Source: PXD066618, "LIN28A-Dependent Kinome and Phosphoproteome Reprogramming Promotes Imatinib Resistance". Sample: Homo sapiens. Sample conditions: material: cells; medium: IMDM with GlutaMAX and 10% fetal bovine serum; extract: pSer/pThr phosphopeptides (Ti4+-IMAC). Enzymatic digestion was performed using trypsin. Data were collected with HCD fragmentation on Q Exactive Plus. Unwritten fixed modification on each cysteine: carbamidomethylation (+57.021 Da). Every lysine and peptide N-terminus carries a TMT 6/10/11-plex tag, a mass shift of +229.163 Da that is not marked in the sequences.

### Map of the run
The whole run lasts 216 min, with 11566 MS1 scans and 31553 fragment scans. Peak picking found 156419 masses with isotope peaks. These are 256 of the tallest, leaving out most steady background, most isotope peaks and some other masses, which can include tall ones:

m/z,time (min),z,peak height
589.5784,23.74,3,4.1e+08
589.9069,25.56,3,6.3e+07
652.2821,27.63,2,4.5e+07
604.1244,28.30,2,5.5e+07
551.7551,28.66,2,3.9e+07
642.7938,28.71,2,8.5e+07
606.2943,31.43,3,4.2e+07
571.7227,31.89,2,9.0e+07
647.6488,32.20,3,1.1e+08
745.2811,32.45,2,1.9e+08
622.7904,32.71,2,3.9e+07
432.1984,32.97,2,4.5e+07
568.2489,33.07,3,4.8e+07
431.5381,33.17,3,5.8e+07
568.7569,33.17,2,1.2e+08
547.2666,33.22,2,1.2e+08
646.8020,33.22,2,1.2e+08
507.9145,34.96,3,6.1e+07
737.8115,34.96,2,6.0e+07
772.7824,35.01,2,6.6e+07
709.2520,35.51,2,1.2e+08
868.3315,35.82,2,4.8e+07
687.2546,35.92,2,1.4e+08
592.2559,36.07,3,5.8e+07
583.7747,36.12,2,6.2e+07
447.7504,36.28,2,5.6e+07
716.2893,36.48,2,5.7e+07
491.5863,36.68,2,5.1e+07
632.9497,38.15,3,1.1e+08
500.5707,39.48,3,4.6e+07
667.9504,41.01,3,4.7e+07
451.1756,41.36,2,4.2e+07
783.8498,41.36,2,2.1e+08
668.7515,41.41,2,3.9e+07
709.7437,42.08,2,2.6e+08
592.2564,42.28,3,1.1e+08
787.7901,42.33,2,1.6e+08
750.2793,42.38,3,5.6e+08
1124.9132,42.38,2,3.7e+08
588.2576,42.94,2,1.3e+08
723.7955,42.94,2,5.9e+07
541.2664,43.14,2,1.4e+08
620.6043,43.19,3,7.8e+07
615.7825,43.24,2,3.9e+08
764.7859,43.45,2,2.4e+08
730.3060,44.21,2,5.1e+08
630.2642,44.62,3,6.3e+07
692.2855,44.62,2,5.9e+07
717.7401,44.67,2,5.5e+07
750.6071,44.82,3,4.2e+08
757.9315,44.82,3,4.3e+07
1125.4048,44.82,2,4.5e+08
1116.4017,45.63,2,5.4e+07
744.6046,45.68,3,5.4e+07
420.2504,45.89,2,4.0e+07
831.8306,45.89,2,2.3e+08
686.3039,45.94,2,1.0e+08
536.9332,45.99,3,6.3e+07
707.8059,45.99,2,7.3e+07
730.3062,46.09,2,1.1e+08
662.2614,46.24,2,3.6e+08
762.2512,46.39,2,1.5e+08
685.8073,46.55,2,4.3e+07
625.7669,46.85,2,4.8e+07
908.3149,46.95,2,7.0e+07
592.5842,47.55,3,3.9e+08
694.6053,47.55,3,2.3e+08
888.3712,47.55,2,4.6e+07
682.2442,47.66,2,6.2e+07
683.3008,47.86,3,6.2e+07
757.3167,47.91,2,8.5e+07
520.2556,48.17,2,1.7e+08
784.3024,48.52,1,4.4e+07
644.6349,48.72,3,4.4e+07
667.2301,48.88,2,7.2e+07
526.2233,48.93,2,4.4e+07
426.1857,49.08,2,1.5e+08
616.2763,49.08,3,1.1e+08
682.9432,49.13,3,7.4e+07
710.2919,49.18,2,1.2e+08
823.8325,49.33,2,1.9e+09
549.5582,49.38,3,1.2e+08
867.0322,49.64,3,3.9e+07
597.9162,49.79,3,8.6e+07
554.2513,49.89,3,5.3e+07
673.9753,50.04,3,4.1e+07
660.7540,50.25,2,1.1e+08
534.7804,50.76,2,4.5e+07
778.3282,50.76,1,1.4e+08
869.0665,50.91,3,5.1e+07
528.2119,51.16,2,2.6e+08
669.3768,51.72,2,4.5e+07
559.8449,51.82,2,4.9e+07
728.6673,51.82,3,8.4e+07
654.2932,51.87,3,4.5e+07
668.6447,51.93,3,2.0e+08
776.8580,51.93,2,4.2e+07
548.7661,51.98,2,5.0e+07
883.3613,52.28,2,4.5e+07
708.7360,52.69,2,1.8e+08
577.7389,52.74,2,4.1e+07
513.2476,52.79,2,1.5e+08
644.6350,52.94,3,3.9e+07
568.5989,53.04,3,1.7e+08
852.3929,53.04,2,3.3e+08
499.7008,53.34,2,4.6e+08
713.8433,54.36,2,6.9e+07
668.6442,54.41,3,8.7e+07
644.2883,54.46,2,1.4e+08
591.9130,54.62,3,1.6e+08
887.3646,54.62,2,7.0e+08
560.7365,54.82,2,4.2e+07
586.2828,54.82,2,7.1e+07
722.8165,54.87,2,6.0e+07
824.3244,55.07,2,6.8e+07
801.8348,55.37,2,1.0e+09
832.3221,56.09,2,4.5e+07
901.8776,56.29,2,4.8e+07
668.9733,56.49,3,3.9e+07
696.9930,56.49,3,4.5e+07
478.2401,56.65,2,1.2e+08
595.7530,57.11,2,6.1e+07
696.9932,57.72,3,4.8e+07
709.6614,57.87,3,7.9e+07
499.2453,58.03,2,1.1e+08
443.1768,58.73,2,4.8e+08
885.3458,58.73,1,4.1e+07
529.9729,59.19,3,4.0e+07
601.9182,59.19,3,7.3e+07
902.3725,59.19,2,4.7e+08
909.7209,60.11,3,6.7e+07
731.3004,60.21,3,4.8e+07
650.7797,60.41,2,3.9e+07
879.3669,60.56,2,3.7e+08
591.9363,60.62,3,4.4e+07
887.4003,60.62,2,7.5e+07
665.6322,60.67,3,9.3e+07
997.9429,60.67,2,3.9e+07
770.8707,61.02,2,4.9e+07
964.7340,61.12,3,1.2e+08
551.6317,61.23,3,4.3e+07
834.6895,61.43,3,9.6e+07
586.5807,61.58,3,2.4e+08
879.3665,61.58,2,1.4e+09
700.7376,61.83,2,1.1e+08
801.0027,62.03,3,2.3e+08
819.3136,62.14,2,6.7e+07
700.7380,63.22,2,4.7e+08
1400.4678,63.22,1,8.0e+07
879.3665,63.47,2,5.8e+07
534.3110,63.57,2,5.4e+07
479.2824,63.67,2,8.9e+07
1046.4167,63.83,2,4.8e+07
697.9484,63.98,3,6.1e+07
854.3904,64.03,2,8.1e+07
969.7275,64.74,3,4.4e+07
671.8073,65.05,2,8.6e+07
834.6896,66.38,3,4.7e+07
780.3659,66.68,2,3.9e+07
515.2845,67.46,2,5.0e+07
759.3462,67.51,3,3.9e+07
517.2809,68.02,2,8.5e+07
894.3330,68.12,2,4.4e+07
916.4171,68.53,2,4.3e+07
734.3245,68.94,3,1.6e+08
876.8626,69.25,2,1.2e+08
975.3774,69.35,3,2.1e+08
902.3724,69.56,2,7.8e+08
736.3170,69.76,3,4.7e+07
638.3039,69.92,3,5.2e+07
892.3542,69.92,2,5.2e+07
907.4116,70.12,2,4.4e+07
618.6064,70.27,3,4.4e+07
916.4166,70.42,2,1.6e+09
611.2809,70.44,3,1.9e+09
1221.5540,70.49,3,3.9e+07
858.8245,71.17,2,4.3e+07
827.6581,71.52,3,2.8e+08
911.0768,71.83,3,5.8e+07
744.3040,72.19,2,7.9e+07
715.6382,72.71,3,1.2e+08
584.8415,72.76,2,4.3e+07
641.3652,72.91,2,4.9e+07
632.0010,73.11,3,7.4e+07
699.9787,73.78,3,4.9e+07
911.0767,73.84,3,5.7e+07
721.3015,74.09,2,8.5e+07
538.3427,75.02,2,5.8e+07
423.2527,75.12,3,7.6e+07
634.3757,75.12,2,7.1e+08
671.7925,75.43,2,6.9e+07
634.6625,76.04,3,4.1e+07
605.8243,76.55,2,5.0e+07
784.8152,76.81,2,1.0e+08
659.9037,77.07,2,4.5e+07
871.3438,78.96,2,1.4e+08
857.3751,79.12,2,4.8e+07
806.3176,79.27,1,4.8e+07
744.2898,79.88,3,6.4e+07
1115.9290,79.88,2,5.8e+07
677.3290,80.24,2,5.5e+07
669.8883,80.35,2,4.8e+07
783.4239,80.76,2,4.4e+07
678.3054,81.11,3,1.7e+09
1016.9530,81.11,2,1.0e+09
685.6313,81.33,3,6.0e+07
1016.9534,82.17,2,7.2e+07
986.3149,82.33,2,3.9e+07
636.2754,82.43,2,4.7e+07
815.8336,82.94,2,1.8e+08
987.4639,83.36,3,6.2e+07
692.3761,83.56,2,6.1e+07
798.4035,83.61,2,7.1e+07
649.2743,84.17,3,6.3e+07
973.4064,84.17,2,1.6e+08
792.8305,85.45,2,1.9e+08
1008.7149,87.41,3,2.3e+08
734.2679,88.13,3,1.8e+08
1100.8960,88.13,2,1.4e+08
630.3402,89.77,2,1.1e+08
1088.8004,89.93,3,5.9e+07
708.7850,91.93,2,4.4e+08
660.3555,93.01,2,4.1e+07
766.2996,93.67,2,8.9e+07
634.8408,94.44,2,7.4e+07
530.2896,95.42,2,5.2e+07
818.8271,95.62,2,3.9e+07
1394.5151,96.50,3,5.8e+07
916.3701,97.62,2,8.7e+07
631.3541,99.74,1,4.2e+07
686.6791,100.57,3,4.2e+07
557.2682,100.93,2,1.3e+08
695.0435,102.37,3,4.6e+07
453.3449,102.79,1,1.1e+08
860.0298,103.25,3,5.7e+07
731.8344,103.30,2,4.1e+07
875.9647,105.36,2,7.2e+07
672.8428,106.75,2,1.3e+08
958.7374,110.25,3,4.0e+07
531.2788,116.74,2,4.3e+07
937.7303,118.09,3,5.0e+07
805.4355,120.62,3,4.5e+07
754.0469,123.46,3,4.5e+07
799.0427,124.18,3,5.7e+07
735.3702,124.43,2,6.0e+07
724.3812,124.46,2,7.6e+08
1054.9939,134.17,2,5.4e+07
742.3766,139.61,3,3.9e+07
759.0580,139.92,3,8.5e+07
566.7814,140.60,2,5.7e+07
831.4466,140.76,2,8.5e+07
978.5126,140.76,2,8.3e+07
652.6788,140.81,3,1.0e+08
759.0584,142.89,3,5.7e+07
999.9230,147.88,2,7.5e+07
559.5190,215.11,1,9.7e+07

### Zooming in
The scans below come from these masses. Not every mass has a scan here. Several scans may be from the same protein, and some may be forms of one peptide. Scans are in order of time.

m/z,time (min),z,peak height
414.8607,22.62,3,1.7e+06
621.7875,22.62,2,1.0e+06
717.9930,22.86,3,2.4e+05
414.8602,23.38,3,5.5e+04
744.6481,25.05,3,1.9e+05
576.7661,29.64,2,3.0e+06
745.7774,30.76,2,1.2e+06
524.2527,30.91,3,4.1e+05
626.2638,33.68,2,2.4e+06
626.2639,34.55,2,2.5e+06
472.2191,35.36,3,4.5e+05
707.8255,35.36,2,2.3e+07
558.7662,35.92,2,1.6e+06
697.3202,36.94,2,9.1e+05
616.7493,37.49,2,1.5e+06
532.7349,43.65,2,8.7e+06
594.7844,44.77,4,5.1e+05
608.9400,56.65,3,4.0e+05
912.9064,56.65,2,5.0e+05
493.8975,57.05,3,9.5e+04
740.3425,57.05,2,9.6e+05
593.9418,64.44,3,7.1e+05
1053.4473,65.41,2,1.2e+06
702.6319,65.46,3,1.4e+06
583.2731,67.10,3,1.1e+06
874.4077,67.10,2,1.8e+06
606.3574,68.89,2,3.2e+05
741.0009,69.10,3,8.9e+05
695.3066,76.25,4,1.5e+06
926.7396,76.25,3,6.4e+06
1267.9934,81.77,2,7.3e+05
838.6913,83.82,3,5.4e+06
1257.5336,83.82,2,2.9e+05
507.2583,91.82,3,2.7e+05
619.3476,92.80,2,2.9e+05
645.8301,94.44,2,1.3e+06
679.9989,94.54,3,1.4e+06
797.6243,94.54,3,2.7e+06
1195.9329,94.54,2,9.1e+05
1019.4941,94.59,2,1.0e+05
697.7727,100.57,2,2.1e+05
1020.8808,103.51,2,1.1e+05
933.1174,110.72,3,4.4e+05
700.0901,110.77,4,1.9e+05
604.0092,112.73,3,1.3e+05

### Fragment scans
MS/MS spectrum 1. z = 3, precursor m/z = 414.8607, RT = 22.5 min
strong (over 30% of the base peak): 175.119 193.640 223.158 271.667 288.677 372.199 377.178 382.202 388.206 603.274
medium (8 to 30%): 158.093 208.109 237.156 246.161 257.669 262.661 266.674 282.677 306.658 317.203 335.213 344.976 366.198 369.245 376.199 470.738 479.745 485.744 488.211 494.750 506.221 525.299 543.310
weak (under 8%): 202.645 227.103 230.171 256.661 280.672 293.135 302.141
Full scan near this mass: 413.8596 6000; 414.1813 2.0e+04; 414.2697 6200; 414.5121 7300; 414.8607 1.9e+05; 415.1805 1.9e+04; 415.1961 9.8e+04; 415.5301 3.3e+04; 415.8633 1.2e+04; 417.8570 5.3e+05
Peptide matches:
- RSS(+79.97)PESDR: fairly high
Source protein: Zinc finger CCCH domain-containing protein 13 (ZC3H13, Q5T200)
Fragment ions:
158.093 y1-17
175.119 y1
193.640 b1^2+
227.103 internal PE
230.171 whole tag
237.156 b2^2+
271.667 b3-98^2+
293.135 y5-18^2+
302.141 y5^2+
377.178 y3
382.202 prec-98^3+
485.744 b7-98^2+
488.211 y4-18
506.221 y4
603.274 y5

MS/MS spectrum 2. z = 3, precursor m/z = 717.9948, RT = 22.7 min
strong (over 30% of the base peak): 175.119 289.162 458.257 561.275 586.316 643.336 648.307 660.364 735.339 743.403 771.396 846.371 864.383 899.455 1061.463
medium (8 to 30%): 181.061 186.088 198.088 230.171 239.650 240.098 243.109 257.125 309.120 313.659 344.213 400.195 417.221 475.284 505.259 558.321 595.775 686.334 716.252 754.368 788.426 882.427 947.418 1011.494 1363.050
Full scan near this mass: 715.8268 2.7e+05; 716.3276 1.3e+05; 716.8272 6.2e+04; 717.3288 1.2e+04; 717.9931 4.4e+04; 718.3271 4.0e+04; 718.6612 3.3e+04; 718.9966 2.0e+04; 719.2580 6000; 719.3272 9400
Peptide matches:
- NNQGQQQNM(+15.99)ESSGSQGGR: high
Source protein: TATA-binding protein-associated factor 2N (TAF15, Q92804)
Fragment ions:
175.119 y1
186.088 internal QG
230.171 whole tag
243.109 internal NQ
257.125 internal QQ
289.162 y3
344.213 b1
400.195 y4-17
417.221 y4
458.257 b2
558.321 a3
561.275 y6
586.316 b3
643.336 b4
648.307 y7
735.339 y8
743.403 a5
754.368 b5-17
771.396 b5
846.371 y9-18
864.383 y9
882.427 b6-17
899.455 b6
947.418 y10-64
1061.463 y11-64

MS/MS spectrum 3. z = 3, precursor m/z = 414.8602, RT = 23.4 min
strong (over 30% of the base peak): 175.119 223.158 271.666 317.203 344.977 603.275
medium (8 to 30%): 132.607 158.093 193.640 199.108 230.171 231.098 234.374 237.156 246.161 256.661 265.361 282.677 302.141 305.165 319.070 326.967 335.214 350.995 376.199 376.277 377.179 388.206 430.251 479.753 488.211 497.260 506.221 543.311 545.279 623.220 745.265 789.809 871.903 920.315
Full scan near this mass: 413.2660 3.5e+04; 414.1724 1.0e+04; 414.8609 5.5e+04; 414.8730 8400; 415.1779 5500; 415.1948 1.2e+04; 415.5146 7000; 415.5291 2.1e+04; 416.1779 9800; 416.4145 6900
The same precursor as scan 1. Recurring here: scan 1's b1^2+, b2^2+, y1, y3, y4, y5 and y5^2+.
Peptide matches:
- RSS(+79.97)PESDR: fairly high
Source protein: Zinc finger CCCH domain-containing protein 13 (ZC3H13, Q5T200)
Fragment ions:
158.093 y1-17
175.119 y1
193.640 b1^2+
230.171 whole tag
237.156 b2^2+
271.666 b3-98^2+
302.141 y5^2+
377.179 y3
488.211 y4-18
506.221 y4
603.275 y5

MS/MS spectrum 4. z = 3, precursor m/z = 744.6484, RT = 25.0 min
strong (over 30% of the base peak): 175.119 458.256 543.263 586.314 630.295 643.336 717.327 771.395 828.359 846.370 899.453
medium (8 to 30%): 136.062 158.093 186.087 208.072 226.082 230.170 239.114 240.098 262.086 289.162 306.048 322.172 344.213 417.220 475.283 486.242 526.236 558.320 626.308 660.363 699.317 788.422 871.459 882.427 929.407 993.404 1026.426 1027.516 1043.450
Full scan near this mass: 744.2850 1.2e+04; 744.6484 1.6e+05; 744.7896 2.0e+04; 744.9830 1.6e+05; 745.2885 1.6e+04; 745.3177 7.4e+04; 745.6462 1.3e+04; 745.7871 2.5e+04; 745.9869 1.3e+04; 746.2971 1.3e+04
Against scan 2, this peptide measures about 79.96 Da heavier. The peaks in common include that scan's b2, b3, b4, b5, b6, y1, y3 and y4.
Peptide matches:
- NNQGQQQNM(+15.99)ESSGS(+79.97)QGGR: high
Source protein: TATA-binding protein-associated factor 2N (TAF15, Q92804)
Fragment ions:
158.093 y1-17
175.119 y1
186.087 internal QG
230.170 whole tag
262.086 internal NM(+15.99)
289.162 y3
344.213 b1
417.220 y4
458.256 b2
486.242 y5-98
543.263 y6-98
558.320 a3
586.314 b3
626.308 b4-17
630.295 y7-98
643.336 b4
717.327 y8-98
771.395 b5
846.370 y9-98
871.459 a6
882.427 b6-17
899.453 b6
993.404 y10-98
1027.516 b7

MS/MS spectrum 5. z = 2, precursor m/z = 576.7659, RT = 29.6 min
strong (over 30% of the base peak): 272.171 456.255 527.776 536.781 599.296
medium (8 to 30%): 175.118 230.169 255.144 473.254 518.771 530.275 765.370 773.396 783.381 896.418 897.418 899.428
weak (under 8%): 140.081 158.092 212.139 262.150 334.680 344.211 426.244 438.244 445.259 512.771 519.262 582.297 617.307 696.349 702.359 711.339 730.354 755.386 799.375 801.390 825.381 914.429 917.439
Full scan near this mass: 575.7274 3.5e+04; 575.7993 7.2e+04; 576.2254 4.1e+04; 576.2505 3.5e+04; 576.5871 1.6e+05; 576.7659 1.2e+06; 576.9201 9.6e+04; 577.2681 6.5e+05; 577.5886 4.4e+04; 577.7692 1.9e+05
Peptide matches:
- NEGS(+79.97)PSPR: medium
- NEGSPS(+79.97)PR: very low
Same sequence; the site is what is uncertain.
Source protein: Zinc finger CCCH domain-containing protein 13 (ZC3H13, Q5T200)
Fragment ions for the first candidate:
158.092 y1-17
175.118 y1
230.169 whole tag
255.144 y2-17
272.171 y2
344.211 b1
438.244 y4-18
445.259 a2
456.255 y4
473.254 b2
527.776 prec-98^2+
530.275 b3
582.297 y6-98
599.296 b4-98
696.349 b5-98
711.339 y7-98
783.381 b6-98

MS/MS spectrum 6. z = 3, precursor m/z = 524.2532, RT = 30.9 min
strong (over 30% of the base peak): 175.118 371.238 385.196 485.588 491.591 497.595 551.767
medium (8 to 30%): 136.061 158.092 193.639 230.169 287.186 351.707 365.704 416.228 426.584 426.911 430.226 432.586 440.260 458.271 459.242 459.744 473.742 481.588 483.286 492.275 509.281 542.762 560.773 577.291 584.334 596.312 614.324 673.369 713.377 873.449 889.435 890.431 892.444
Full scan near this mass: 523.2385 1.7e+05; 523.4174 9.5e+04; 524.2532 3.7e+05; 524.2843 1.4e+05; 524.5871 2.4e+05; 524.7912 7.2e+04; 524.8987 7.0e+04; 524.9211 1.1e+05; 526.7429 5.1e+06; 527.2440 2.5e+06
Peptide matches:
- RNTEESSS(+79.97)PVR: medium
- RNTEESS(+79.97)SPVR: very low
Same sequence; the site is what is uncertain.
Source protein: Zinc finger CCCH domain-containing protein 13 (ZC3H13, Q5T200)
Fragment ions for the first candidate:
158.092 y1-17
175.118 y1
193.639 b1^2+
230.169 whole tag
365.704 b4^2+
371.238 y3
430.226 b5^2+
440.260 y4-98
473.742 b6^2+
483.286 b2-17
491.591 prec-98^3+
551.767 b8-98^2+
584.334 b3-17
614.324 y6-98
713.377 b4-17

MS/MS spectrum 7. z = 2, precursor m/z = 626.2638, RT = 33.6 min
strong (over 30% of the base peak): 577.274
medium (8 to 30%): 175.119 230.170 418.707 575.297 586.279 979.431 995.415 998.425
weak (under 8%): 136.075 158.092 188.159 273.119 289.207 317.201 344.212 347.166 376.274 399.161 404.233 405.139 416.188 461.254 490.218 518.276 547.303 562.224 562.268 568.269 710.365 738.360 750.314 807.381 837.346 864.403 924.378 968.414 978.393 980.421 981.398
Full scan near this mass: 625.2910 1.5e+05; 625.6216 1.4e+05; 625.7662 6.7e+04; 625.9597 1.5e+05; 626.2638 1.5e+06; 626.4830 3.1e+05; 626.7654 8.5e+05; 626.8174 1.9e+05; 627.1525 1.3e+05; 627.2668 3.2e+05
Peptide matches:
- SSGGGYS(+79.97)GDR: high
Source protein: TATA-binding protein-associated factor 2N (TAF15, Q92804)
Fragment ions:
136.075 immonium Y
158.092 y1-17
175.119 y1
230.170 whole tag
273.119 y2-17
289.207 a1
317.201 b1
347.166 y3
404.233 b2
416.188 y4-98
461.254 b3
518.276 b4
547.303 a5
575.297 b5
577.274 prec-98^2+
710.365 a6
738.360 b6
750.314 y8-98
807.381 b7-98
837.346 y9-98
864.403 b8-98
979.431 b9-98

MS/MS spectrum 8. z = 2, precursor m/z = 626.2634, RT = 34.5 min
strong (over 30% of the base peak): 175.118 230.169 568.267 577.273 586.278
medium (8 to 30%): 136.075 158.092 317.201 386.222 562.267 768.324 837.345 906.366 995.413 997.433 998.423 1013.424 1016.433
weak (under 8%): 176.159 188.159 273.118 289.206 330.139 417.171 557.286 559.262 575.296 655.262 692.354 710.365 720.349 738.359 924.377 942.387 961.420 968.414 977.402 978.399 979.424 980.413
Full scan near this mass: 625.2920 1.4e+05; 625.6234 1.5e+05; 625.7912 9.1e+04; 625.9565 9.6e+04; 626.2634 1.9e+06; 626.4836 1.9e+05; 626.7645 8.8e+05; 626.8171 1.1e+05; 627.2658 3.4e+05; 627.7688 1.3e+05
Peptide matches:
- SS(+79.97)GGGYSGDR: high
Source protein: TATA-binding protein-associated factor 2N (TAF15, Q92804)
Fragment ions:
136.075 immonium Y
158.092 y1-17
175.118 y1
230.169 whole tag
273.118 y2-17
289.206 a1
317.201 b1
330.139 y3-17
386.222 b2-98
417.171 y4-17
557.286 b5-98
577.273 prec-98^2+
655.262 b5
720.349 b6-98
768.324 y8
837.345 y9-98
979.424 b9-98

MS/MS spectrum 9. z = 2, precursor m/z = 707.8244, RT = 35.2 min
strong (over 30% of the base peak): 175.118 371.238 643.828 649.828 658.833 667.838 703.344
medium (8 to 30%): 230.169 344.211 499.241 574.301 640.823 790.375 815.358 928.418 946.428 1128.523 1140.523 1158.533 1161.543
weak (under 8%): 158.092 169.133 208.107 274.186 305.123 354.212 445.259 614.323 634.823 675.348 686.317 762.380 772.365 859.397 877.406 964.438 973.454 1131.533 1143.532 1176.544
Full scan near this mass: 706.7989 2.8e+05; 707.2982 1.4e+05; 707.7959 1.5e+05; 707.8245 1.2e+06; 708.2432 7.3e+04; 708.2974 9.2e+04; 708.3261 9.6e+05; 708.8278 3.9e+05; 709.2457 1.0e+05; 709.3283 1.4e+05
Peptide matches:
- NTEESSS(+79.97)PVR: high
Source protein: Zinc finger CCCH domain-containing protein 13 (ZC3H13, Q5T200)
Fragment ions:
158.092 y1-17
175.118 y1
230.169 whole tag
274.186 y2
344.211 b1
354.212 y3-17
371.238 y3
445.259 b2
574.301 b3
614.323 y6-98
658.833 prec-98^2+
675.348 a4
686.317 b4-17
703.344 b4
762.380 a5
772.365 b5-18
790.375 b5
859.397 b6-18
877.406 b6
946.428 b7-98
973.454 y9-98

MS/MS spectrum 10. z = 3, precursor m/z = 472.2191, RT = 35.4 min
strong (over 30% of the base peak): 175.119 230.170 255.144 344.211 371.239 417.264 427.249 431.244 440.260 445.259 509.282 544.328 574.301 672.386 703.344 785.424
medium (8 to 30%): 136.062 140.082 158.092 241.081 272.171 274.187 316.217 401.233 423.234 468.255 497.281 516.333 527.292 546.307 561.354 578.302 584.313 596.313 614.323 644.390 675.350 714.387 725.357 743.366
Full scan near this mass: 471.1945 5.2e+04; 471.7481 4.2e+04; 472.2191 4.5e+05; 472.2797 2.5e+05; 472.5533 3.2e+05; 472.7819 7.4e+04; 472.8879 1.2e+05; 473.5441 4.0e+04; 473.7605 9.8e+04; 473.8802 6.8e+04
Same neutral mass as scan 9, in a different charge state and at about the same time. The peaks in common include scan 9's b1, b2, b3, b4, y1, y2 and y3.
Peptide matches:
- NTEESSS(+79.97)PVR: fairly high
- NTEESS(+79.97)SPVR: very low
Same sequence; the site is what is uncertain.
Source protein: Zinc finger CCCH domain-containing protein 13 (ZC3H13, Q5T200)
Fragment ions for the first candidate:
158.092 y1-17
175.119 y1
230.170 whole tag
274.187 y2
316.217 a1
344.211 b1
371.239 y3
417.264 a2
427.249 b2-18
440.260 y4-98
445.259 b2
527.292 y5-98
546.307 a3
574.301 b3
614.323 y6-98
675.350 a4
703.344 b4
743.366 y7-98

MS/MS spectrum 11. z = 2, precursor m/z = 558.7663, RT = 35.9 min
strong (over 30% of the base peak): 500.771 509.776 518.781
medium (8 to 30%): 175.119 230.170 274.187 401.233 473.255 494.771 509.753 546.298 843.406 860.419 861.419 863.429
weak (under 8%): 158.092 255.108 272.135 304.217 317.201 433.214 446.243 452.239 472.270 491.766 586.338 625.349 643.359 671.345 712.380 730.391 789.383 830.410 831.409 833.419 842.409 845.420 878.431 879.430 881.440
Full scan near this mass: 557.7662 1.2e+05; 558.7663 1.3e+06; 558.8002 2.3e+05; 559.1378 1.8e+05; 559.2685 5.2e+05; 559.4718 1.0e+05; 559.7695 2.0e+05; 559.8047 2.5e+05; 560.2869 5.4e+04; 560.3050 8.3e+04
Peptide matches:
- SSS(+79.97)LGSNR: medium
- SS(+79.97)SLGSNR: very low
Same sequence; the site is what is uncertain.
Source protein: Zinc finger CCCH domain-containing protein 13 (ZC3H13, Q5T200)
Fragment ions for the first candidate:
158.092 y1-17
175.119 y1
230.170 whole tag
272.135 y2-17
317.201 b1
433.214 y4
473.255 b3-98
509.776 prec-98^2+
546.298 y5
586.338 b4-98
643.359 b5-98
730.391 b6-98

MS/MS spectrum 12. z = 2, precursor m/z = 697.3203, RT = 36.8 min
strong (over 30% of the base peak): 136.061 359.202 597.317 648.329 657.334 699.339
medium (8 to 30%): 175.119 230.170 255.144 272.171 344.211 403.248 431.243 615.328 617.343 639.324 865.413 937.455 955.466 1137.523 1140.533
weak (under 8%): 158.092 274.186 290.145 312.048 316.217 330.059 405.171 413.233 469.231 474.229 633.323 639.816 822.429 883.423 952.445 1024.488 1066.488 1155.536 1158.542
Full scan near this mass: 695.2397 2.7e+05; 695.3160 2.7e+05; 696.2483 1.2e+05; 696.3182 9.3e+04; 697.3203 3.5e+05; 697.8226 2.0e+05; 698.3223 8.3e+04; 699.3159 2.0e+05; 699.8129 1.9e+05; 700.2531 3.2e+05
Peptide matches:
- NSPS(+79.97)PQDSPR: fairly high
Source protein: Nuclear factor 1 C-type (NFIC, P08651)
Fragment ions:
158.092 y1-17
175.119 y1
230.170 whole tag
255.144 y2-17
272.171 y2
316.217 a1
344.211 b1
359.202 y3
403.248 a2
413.233 b2-18
431.243 b2
474.229 y4
597.317 b4-98
648.329 prec-98^2+
699.339 y6
822.429 b6-98
865.413 y8-98
937.455 b7-98
952.445 y9-98
1024.488 b8-98

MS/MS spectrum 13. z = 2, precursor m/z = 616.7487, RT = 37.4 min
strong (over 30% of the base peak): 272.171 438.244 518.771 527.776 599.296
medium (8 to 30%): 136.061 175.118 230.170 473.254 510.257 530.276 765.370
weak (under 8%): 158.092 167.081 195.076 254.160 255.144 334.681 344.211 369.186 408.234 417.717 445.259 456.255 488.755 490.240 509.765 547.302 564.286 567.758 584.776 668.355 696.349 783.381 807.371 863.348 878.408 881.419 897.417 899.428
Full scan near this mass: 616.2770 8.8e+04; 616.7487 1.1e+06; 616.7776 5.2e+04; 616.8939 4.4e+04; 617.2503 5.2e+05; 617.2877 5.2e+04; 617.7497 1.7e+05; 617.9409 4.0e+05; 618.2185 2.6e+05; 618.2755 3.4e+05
Peptide matches:
- NEGS(+79.97)PS(+79.97)PR: high
Source protein: Zinc finger CCCH domain-containing protein 13 (ZC3H13, Q5T200)
Fragment ions:
158.092 y1-17
175.118 y1
230.170 whole tag
254.160 y2-18
255.144 y2-17
272.171 y2
344.211 b1
438.244 y4-98
445.259 a2
473.254 b2
530.276 b3
567.758 prec-98^2+
599.296 b4-98
696.349 b5-98
863.348 b6-98

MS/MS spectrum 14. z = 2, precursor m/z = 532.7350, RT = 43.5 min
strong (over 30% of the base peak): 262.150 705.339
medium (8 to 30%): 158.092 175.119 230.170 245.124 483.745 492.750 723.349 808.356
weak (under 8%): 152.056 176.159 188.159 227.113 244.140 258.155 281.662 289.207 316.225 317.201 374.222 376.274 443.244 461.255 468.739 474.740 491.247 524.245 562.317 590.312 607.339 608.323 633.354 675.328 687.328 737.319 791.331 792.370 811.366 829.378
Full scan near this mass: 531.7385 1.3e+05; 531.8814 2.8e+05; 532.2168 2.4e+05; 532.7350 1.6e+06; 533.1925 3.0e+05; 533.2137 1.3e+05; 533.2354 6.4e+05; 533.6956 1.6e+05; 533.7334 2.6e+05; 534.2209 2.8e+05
Peptide matches:
- SGS(+79.97)FDSR: high
Source protein: Zinc finger CCCH domain-containing protein 13 (ZC3H13, Q5T200)
Fragment ions:
158.092 y1-17
175.119 y1
230.170 whole tag
244.140 y2-18
245.124 y2-17
262.150 y2
289.207 a1
317.201 b1
374.222 b2
443.244 b3-98
483.745 prec-98^2+
524.245 y4
590.312 b4-98
705.339 b5-98
792.370 b6-98

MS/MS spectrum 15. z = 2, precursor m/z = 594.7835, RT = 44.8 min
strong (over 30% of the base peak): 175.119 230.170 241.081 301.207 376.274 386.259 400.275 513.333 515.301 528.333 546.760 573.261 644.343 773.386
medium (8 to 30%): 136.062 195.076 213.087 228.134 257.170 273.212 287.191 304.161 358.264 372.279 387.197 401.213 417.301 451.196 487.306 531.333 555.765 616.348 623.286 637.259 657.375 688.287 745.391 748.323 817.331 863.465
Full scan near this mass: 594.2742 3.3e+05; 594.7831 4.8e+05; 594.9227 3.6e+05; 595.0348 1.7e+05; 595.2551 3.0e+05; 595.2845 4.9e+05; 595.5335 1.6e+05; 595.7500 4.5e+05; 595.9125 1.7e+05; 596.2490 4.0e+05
Peptide matches: not identified

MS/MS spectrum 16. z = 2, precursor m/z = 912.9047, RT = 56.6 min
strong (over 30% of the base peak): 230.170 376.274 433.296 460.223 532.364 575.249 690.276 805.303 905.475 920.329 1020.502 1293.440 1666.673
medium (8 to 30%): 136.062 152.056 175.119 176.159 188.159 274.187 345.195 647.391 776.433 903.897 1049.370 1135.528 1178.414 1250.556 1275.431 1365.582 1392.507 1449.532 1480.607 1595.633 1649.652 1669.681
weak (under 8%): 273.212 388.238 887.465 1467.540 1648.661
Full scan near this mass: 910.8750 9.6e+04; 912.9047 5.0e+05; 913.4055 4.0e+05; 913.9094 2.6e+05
Peptide matches:
- DDDDDDEEDVGK: high
Source protein: Protein MAK16 homolog (MAK16, Q9BXY0)
Fragment ions:
230.170 whole tag
345.195 b1
376.274 y1
433.296 y2
460.223 b2
532.364 y3
575.249 b3
647.391 y4
690.276 b4
776.433 y5
805.303 b5
887.465 y6-18
903.897 prec-18^2+
905.475 y6
920.329 b6
1020.502 y7
1049.370 b7
1135.528 y8
1178.414 b8
1250.556 y9
1275.431 b9-18
1293.440 b9
1365.582 y10
1392.507 b10
1449.532 b11
1480.607 y11

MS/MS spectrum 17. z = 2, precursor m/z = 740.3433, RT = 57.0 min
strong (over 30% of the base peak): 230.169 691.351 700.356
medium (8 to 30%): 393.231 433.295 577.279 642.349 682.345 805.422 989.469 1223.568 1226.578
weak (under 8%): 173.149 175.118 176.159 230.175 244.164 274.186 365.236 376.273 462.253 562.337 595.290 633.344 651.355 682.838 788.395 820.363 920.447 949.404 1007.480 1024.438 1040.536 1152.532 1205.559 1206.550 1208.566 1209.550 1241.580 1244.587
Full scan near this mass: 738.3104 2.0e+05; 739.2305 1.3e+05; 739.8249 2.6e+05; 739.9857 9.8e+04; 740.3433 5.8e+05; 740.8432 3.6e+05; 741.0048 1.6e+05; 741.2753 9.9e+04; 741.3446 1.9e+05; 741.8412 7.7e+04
Peptide matches:
- YS(+79.97)DNEEGK: high
Source protein: Lamina-associated polypeptide 2, isoform alpha (TMPO, P42166)
Fragment ions:
230.169 whole tag
365.236 a1
376.273 y1
393.231 b1
433.295 y2
462.253 b2-98
562.337 y3
577.279 b3-98
691.351 prec-98^2+
788.395 y5-17
805.422 y5
820.363 b5-98
920.447 y6
949.404 b6-98
989.469 y7-98

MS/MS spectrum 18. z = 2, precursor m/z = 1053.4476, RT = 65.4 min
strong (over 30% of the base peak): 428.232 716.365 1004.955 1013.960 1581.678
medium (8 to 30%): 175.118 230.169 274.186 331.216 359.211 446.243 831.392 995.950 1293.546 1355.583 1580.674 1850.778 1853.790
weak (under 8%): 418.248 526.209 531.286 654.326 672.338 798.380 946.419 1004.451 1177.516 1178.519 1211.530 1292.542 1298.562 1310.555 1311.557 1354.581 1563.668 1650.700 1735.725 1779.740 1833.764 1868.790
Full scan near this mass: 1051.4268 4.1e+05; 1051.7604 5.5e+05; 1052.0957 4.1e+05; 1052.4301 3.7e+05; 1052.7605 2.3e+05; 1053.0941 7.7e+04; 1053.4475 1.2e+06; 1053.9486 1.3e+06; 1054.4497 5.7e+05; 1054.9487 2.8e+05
Peptide matches:
- ES(+79.97)PEGSYTDDANQEVR: high
Source protein: Formin-binding protein 1-like (FNBP1L, Q5T0N5)
Fragment ions:
175.118 y1
230.169 whole tag
274.186 y2
331.216 a1
359.211 b1
428.232 b2-98
526.209 b2
531.286 y4
654.326 b4-98
716.365 y6
798.380 b6-98
831.392 y7
946.419 y8
1004.451 prec-98^2+
1177.516 b9-98
1178.519 b9-98 13C
1292.542 b10-98
1293.546 b10-98 13C
1354.581 y12
1580.674 y14

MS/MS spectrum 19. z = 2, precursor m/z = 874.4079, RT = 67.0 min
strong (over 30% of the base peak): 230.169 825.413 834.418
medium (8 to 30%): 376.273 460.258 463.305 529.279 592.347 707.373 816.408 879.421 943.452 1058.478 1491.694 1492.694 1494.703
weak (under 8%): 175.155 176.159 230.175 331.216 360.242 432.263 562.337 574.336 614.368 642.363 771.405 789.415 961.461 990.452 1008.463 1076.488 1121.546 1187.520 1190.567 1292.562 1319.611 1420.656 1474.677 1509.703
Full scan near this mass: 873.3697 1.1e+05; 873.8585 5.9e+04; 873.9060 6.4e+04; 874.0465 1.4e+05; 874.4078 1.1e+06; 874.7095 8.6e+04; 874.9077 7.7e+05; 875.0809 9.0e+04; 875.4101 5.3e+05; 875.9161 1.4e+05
Peptide matches:
- TES(+79.97)LEGDDESK: high
Source protein: Zinc finger CCCH domain-containing protein 13 (ZC3H13, Q5T200)
Fragment ions:
230.169 whole tag
331.216 b1
376.273 y1
432.263 a2
460.258 b2
463.305 y2
529.279 b3-98
574.336 y3-18
592.347 y3
642.363 b4-98
707.373 y4
771.405 b5-98
825.413 prec-98^2+
879.421 y6
943.452 b7-98
990.452 y7-18
1008.463 y7
1058.478 b8-98
1121.546 y8
1187.520 b9-98
1190.567 y9-98
1319.611 y10-98

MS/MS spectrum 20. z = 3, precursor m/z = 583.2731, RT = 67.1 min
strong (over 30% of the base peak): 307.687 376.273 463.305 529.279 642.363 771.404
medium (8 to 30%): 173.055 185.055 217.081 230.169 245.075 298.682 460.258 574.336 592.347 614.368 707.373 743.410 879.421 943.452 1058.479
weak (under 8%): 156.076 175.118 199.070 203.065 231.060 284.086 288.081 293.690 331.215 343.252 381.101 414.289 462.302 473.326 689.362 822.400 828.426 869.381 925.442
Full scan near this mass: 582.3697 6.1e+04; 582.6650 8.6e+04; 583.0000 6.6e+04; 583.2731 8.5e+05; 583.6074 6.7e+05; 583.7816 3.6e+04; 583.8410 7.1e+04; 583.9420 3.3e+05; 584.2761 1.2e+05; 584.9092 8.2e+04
Same neutral mass as scan 19, at another charge and at about the same time. The peaks in common include that scan's b1, b2, y1, y2, y3, y4 and y6.
Peptide matches:
- TES(+79.97)LEGDDESK: high
Source protein: Zinc finger CCCH domain-containing protein 13 (ZC3H13, Q5T200)
Fragment ions:
173.055 internal GD
199.070 internal ES-18
203.065 internal DD-28
217.081 internal ES
230.169 whole tag
231.060 internal DD
245.075 internal DE
288.081 internal GDD
331.215 b1
376.273 y1
460.258 b2
463.305 y2
529.279 b3-98
574.336 y3-18
592.347 y3
642.363 b4-98
689.362 y4-18
707.373 y4
771.404 b5-98
822.400 y5
828.426 b6-98
869.381 b5
879.421 y6
943.452 b7-98
1058.479 b8-98

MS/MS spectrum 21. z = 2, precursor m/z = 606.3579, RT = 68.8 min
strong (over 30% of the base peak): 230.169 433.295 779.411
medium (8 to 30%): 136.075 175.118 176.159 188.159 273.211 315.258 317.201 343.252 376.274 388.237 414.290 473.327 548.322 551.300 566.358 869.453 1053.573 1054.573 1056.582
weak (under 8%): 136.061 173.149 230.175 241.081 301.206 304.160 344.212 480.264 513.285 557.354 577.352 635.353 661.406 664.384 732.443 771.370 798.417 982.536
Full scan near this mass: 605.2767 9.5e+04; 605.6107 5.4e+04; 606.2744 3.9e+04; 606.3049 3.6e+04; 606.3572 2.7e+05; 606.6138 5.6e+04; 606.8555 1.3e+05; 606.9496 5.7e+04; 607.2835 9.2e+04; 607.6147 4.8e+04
Peptide matches:
- SYALDGK: high
Source protein: Regulator of microtubule dynamics protein 3 (RMDN3, Q96TC7)
Fragment ions:
136.075 immonium Y
230.169 whole tag
317.201 b1
376.274 y1
433.295 y2
480.264 b2
548.322 y3
551.300 b3
661.406 y4
664.384 b4
732.443 y5
779.411 b5

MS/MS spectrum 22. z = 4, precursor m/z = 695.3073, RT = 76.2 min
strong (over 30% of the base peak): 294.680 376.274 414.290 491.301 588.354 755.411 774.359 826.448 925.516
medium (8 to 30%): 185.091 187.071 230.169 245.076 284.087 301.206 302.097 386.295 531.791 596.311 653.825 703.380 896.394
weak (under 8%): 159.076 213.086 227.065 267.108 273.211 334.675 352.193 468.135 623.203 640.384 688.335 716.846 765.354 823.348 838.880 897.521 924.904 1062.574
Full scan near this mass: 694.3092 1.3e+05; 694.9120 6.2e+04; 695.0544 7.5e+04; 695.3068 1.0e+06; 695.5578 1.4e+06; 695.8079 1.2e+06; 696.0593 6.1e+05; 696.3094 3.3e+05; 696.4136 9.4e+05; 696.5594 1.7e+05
Peptide matches:
- AIPEDAVHEDS(+79.97)GDEDGEDPDK: high
Source protein: Histone deacetylase 2 (HDAC2, Q92769)
Fragment ions:
159.076 internal DA-28
185.091 internal DP-28
187.071 internal DA
213.086 internal DP
227.065 internal ED-18
230.169 whole tag
245.076 internal ED
267.108 internal HE
273.211 a1
284.087 internal GDE-18
294.680 y3^2+
301.206 b1
302.097 internal GDE
352.193 y4^2+
376.274 y1
386.295 a2
414.290 b2
491.301 y2
531.791 b8^2+
588.354 y3
596.311 b9^2+
640.384 b4
653.825 b10^2+
688.335 b11-98^2+
703.380 y4
716.846 b12-98^2+
755.411 b5
774.359 b13-98^2+
823.348 b13^2+
826.448 b6
838.880 b14-98^2+
896.394 b15-98^2+
897.521 a7
924.904 b16-98^2+
925.516 b7
1062.574 b8

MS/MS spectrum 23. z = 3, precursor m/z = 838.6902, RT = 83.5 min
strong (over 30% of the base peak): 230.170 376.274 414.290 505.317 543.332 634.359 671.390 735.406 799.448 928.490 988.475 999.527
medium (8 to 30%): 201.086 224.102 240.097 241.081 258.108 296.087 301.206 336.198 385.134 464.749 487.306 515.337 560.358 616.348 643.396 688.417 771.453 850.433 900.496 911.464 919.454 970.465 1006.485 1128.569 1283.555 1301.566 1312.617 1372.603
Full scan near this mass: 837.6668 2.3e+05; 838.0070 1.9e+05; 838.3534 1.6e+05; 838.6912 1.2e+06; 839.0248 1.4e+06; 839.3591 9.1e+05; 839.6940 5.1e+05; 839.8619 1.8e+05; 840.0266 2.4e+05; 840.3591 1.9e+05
Peptide matches:
- ALEQQEAES(+79.97)DSS(+79.97)DTEEK: fairly high
- ALEQQEAES(+79.97)DS(+79.97)SDTEEK: very low
Same sequence; the site is what is uncertain.
Source protein: Protein MAK16 homolog (MAK16, Q9BXY0)
Fragment ions for the first candidate:
201.086 internal EA
230.170 whole tag
240.097 internal EQ-18
258.108 internal EQ
301.206 b1
376.274 y1
414.290 b2
487.306 y2-18
505.317 y2
515.337 a3
543.332 b3
616.348 y3-18
634.359 y3
643.396 a4
671.390 b4
735.406 y4
771.453 a5
799.448 b5
850.433 y5
900.496 a6
911.464 b6-17
919.454 y6-98
928.490 b6
999.527 b7
1006.485 y7-98
1128.569 b8
1312.617 b10-98

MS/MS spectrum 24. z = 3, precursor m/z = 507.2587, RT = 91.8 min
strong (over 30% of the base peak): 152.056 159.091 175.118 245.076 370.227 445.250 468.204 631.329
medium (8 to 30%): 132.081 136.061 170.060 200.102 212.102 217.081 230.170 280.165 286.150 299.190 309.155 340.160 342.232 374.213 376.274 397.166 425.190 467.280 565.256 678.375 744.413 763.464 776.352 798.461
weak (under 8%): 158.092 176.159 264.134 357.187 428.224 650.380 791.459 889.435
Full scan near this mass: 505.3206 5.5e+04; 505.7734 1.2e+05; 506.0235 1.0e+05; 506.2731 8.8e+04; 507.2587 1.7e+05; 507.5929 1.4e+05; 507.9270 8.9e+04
Peptide matches:
- S(+79.97)APPNLWAAQR: high
Source protein: Bcl2-associated agonist of cell death (BAD, Q92934)
Fragment ions:
158.092 y1-17
159.091 immonium W
175.118 y1
200.102 internal AQ
212.102 internal PN
230.170 whole tag
286.150 y2-17
309.155 internal PPN
357.187 y3-17
370.227 b2-98
374.213 y3
397.166 b1
428.224 y4-17
445.250 y4
467.280 b3-98
468.204 b2
565.256 b3
631.329 y5
678.375 b5-98
744.413 y6
776.352 b5
791.459 b6-98
889.435 b6

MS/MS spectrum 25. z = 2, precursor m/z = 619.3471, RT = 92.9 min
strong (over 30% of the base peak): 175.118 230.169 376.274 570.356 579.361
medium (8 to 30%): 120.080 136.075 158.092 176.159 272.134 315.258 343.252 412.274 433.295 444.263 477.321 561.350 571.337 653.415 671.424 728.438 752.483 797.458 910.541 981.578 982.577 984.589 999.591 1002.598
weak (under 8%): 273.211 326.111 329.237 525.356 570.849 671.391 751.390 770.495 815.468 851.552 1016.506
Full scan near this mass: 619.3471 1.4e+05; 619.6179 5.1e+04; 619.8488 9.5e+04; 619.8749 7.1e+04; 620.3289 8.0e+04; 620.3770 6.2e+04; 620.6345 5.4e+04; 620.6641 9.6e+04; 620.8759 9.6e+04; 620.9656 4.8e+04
Peptide matches:
- LS(+79.97)LQVVNR: high
Source protein: Abnormal spindle-like microcephaly-associated protein (ASPM, Q8IZT6)
Fragment ions:
158.092 y1-17
175.118 y1
230.169 whole tag
272.134 y2-17
315.258 a1
343.252 b1
412.274 b2-98
525.356 b3-98
570.356 prec-98^2+
653.415 b4-98
728.438 y6
751.390 b4
752.483 b5-98
797.458 y7-98
851.552 b6-98

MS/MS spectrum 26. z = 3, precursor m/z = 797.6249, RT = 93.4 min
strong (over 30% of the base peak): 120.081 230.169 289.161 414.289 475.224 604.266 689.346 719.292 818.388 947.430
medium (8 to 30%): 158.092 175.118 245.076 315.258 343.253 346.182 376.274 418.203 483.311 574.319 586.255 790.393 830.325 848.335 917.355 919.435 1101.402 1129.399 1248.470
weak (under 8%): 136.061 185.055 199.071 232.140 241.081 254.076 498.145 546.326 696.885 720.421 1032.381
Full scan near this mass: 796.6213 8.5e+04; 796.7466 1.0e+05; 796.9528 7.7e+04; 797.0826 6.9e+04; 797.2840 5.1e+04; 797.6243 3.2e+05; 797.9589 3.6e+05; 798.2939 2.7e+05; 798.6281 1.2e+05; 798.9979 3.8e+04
Peptide matches:
- IACDEEFS(+79.97)DS(+79.97)EDEGEGGR: high
Source protein: Histone deacetylase 2 (HDAC2, Q92769)
Fragment ions:
120.081 immonium F
158.092 y1-17
175.118 y1
230.169 whole tag
232.140 y2
245.076 internal DE
289.161 y3
315.258 a1
343.253 b1
414.289 b2
418.203 y4
475.224 y5
546.326 a3
574.319 b3
586.255 y6-18
604.266 y6
689.346 b4
719.292 y7
790.393 a5
818.388 b5
830.325 y8-18
848.335 y8
917.355 y9-98
919.435 a6
947.430 b6
1032.381 y10-98

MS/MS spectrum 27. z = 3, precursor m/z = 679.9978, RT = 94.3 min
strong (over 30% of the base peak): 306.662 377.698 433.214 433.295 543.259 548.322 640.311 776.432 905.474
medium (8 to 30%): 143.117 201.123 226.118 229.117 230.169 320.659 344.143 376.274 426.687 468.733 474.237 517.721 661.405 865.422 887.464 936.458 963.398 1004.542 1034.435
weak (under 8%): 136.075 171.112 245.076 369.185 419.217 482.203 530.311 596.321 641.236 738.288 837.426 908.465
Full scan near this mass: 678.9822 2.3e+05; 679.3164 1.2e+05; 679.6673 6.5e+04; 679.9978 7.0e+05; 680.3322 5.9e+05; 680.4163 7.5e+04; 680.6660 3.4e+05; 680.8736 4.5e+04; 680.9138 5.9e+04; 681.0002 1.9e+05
Peptide matches:
- EDS(+79.97)PPQAVEDLDGK: high
Source protein: Erythroid transcription factor (GATA1, P15976)
Fragment ions:
143.117 internal AV-28
171.112 internal AV
201.123 internal VE-28
226.118 internal PQ
229.117 internal VE
230.169 whole tag
245.076 internal ED
344.143 internal VED
376.274 y1
433.295 y2
474.237 b2
530.311 y3-18
543.259 b3-98
548.322 y3
640.311 b4-98
641.236 b3
661.405 y4
738.288 b4
776.432 y5
865.422 b6-98
887.464 y6-18
905.474 y6
936.458 b7-98
963.398 b6
1004.542 y7
1034.435 b7

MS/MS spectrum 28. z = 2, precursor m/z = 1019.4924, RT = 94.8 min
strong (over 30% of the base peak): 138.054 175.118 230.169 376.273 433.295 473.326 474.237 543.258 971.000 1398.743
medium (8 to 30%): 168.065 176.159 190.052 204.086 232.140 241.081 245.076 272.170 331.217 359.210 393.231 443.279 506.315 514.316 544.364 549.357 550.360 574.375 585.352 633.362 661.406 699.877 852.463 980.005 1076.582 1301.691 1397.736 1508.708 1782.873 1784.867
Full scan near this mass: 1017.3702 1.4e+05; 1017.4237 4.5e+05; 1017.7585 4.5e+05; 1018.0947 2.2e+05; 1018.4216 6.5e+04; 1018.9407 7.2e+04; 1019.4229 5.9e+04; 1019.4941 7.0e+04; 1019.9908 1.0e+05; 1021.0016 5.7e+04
Same neutral mass as scan 27, in a different charge state. Shared peaks include scan 27's b2, y1, y2 and y4.
Peptide matches:
- EDS(+79.97)PPQAVEDLDGK: fairly high
Source protein: Erythroid transcription factor (GATA1, P15976)
Fragment ions:
230.169 whole tag
331.217 a1
359.210 b1
376.273 y1
433.295 y2
474.237 b2
543.258 b3-98
661.406 y4
1397.736 y11

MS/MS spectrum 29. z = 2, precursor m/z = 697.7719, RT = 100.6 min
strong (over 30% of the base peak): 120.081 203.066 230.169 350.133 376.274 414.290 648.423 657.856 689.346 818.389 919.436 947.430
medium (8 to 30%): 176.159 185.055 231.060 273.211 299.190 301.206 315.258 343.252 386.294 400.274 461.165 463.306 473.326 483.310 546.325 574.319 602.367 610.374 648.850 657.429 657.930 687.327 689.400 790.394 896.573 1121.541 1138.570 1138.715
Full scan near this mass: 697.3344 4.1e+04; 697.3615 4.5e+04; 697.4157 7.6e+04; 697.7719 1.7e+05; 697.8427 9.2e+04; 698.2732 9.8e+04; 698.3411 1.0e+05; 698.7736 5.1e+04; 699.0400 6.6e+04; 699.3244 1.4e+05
Against scan 26, this peptide measures about 996.32 Da lighter. Shared peaks include that scan's b1, b2, b3, b4, b5 and b6.
Peptide matches:
- IACDEEFS(+79.97)D: high
Source protein: Histone deacetylase 2 (HDAC2, Q92769)
Fragment ions:
120.081 immonium F
203.066 y2-98
230.169 whole tag
315.258 a1
343.252 b1
350.133 y3-98
386.294 a2
414.290 b2
546.325 a3
574.319 b3
689.346 b4
790.394 a5
818.389 b5
919.436 a6
947.430 b6

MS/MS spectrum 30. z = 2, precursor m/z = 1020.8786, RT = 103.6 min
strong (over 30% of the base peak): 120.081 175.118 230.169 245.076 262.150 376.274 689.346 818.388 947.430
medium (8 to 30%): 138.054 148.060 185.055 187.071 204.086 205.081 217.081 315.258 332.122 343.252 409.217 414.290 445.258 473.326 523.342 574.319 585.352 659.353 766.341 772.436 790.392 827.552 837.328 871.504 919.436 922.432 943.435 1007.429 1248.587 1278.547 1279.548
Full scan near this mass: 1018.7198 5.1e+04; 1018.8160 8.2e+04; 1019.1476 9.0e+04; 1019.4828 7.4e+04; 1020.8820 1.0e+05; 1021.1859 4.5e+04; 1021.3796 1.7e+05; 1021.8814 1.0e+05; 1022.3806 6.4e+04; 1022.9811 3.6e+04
Against scan 26, the neutral mass is about 350.11 Da lighter. Recurring here: scan 26's b1, b2, b3, b4, b5 and b6.
Peptide matches:
- IACDEEFS(+79.97)DSEDEGE: medium
- IACDEEFSDS(+79.97)EDEGE: very low
Same sequence; the site is what is uncertain.
Source protein: Histone deacetylase 2 (HDAC2, Q92769)
Fragment ions for the first candidate:
120.081 immonium F
148.060 y1
187.071 y2-18
205.081 y2
230.169 whole tag
315.258 a1
343.252 b1
414.290 b2
574.319 b3
689.346 b4
790.392 a5
818.388 b5
919.436 a6
947.430 b6
1278.547 b9-98

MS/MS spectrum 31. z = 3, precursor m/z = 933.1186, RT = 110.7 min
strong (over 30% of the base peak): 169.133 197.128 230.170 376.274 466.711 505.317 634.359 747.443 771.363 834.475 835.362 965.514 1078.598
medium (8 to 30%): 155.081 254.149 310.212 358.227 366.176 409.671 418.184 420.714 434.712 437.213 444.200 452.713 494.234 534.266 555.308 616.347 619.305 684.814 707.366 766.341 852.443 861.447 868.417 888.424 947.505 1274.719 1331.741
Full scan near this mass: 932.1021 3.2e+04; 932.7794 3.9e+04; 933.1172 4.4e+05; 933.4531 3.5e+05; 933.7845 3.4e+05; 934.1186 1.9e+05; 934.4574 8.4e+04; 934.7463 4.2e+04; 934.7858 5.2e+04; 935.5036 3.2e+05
Peptide matches:
- QM(+15.99)NM(+15.99)S(+79.97)PPPGNAGPVIMSIEEK: high
Source protein: Polyadenylate-binding protein 2 (PABPN1, Q86U42) (or a close relative)
Fragment ions:
155.081 internal PG
169.133 internal PV-28
197.128 internal PV
230.170 whole tag
254.149 internal GPV
310.212 internal PVI
358.227 b1
366.176 internal PPGN
376.274 y1
437.213 internal PPGNA
494.234 internal PPGNAG
505.317 y2
534.266 internal PPPGNA
555.308 b3-64
616.347 y3-18
619.305 b3
634.359 y3
747.443 y4
766.341 b4
834.475 y5
835.362 b5-98
947.505 y6-18
965.514 y6
1078.598 y7
1274.719 y9
1331.741 y10

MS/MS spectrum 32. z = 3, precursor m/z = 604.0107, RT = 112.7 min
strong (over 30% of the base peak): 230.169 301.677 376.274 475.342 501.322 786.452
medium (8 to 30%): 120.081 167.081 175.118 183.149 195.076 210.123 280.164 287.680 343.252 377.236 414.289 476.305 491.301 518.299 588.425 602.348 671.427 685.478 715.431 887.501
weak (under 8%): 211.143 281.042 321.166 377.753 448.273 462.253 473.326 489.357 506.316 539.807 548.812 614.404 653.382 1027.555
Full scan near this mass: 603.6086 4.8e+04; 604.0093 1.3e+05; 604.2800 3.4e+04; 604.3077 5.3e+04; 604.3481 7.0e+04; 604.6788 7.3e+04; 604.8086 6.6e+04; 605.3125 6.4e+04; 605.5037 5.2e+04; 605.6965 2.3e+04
Peptide matches:
- LASLGDTAS(+79.97)PLVK: high
Source protein: Rho GTPase-activating protein 11A (ARHGAP11A, Q6P4F7)
Fragment ions:
183.149 internal PL-28
211.143 internal PL
230.169 whole tag
343.252 b1
376.274 y1
377.753 y5-98^2+
414.289 b2
473.326 a3
475.342 y2
501.322 b3
588.425 y3
614.404 b4
671.427 b5
685.478 y4
786.452 b6
887.501 b7
1027.555 b9-98

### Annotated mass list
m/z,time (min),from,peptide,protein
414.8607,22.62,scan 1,RSS(+79.97)PESDR,ZC3H13
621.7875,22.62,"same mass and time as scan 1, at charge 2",RSS(+79.97)PESDR,ZC3H13
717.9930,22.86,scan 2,NNQGQQQNM(+15.99)ESSGSQGGR,TAF15
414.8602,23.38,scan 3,RSS(+79.97)PESDR,ZC3H13
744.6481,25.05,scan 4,NNQGQQQNM(+15.99)ESSGS(+79.97)QGGR,TAF15
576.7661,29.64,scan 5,NEGS(+79.97)PSPR (site uncertain),ZC3H13
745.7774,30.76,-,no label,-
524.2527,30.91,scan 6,RNTEESSS(+79.97)PVR (site uncertain),ZC3H13
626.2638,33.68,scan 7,SSGGGYS(+79.97)GDR,TAF15
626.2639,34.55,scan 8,SS(+79.97)GGGYSGDR,TAF15
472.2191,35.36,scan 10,NTEESSS(+79.97)PVR (site uncertain),ZC3H13
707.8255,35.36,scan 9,NTEESSS(+79.97)PVR,ZC3H13
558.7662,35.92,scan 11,SSS(+79.97)LGSNR (site uncertain),ZC3H13
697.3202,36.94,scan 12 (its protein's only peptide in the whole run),NSPS(+79.97)PQDSPR,NFIC (rests on one peptide)
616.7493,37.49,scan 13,NEGS(+79.97)PS(+79.97)PR,ZC3H13
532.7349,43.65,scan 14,SGS(+79.97)FDSR,ZC3H13
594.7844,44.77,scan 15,no label,-
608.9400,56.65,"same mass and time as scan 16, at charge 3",DDDDDDEEDVGK,MAK16
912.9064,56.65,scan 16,DDDDDDEEDVGK,MAK16
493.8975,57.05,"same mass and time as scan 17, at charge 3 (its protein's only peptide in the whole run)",YS(+79.97)DNEEGK,TMPO (rests on one peptide)
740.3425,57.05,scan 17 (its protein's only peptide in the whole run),YS(+79.97)DNEEGK,TMPO (rests on one peptide)
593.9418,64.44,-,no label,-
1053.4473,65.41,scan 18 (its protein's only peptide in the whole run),ES(+79.97)PEGSYTDDANQEVR,FNBP1L (rests on one peptide)
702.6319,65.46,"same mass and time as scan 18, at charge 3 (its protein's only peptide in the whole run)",ES(+79.97)PEGSYTDDANQEVR,FNBP1L (rests on one peptide)
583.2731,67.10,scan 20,TES(+79.97)LEGDDESK,ZC3H13
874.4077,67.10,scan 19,TES(+79.97)LEGDDESK,ZC3H13
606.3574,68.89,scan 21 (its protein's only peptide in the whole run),SYALDGK,RMDN3 (rests on one peptide)
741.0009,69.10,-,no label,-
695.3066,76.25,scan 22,AIPEDAVHEDS(+79.97)GDEDGEDPDK,HDAC2
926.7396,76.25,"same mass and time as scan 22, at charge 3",AIPEDAVHEDS(+79.97)GDEDGEDPDK,HDAC2
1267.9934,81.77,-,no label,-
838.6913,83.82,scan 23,ALEQQEAES(+79.97)DSS(+79.97)DTEEK (site uncertain),MAK16
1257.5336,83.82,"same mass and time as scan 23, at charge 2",ALEQQEAES(+79.97)DSS(+79.97)DTEEK (site uncertain),MAK16
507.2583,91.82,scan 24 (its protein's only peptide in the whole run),S(+79.97)APPNLWAAQR,BAD (rests on one peptide)
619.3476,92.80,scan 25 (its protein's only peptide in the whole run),LS(+79.97)LQVVNR,ASPM (rests on one peptide)
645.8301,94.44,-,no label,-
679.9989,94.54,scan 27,EDS(+79.97)PPQAVEDLDGK,GATA1
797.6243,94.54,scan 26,IACDEEFS(+79.97)DS(+79.97)EDEGEGGR,HDAC2
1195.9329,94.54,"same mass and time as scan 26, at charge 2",IACDEEFS(+79.97)DS(+79.97)EDEGEGGR,HDAC2
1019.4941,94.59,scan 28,EDS(+79.97)PPQAVEDLDGK,GATA1
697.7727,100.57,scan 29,IACDEEFS(+79.97)D,HDAC2
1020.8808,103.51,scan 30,IACDEEFS(+79.97)DSEDEGE (site uncertain),HDAC2
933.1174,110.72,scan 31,QM(+15.99)NM(+15.99)S(+79.97)PPPGNAGPVIMSIEEK,PABPN1 (or a close relative)
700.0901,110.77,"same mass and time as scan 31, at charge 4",QM(+15.99)NM(+15.99)S(+79.97)PPPGNAGPVIMSIEEK,PABPN1 (or a close relative)
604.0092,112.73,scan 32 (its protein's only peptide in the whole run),LASLGDTAS(+79.97)PLVK,ARHGAP11A (rests on one peptide)

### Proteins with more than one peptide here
- Scans 1, 3, 5, 6, 9, 10, 11, 13, 14, 19 and 20: 7 peptides of Zinc finger CCCH domain-containing protein 13 (ZC3H13, Q5T200). These scans cover residues 103-113, 828-835, 1189-1196, 1277-1284, 1290-1296 and 1436-1446 of its 1668 residues.
- Scans 2, 4, 7 and 8: 2 peptides of TATA-binding protein-associated factor 2N (TAF15, Q92804). These scans cover residues 84-101 and 432-441 of its 592 residues.
- Scans 16 and 23: 2 peptides of Protein MAK16 homolog (MAK16, Q9BXY0). These scans cover residues 189-217 of its 300 residues.
- Scans 22, 26, 29 and 30: 4 peptides of Histone deacetylase 2 (HDAC2, Q92769). These scans cover residues 384-404 and 415-432 of its 488 residues.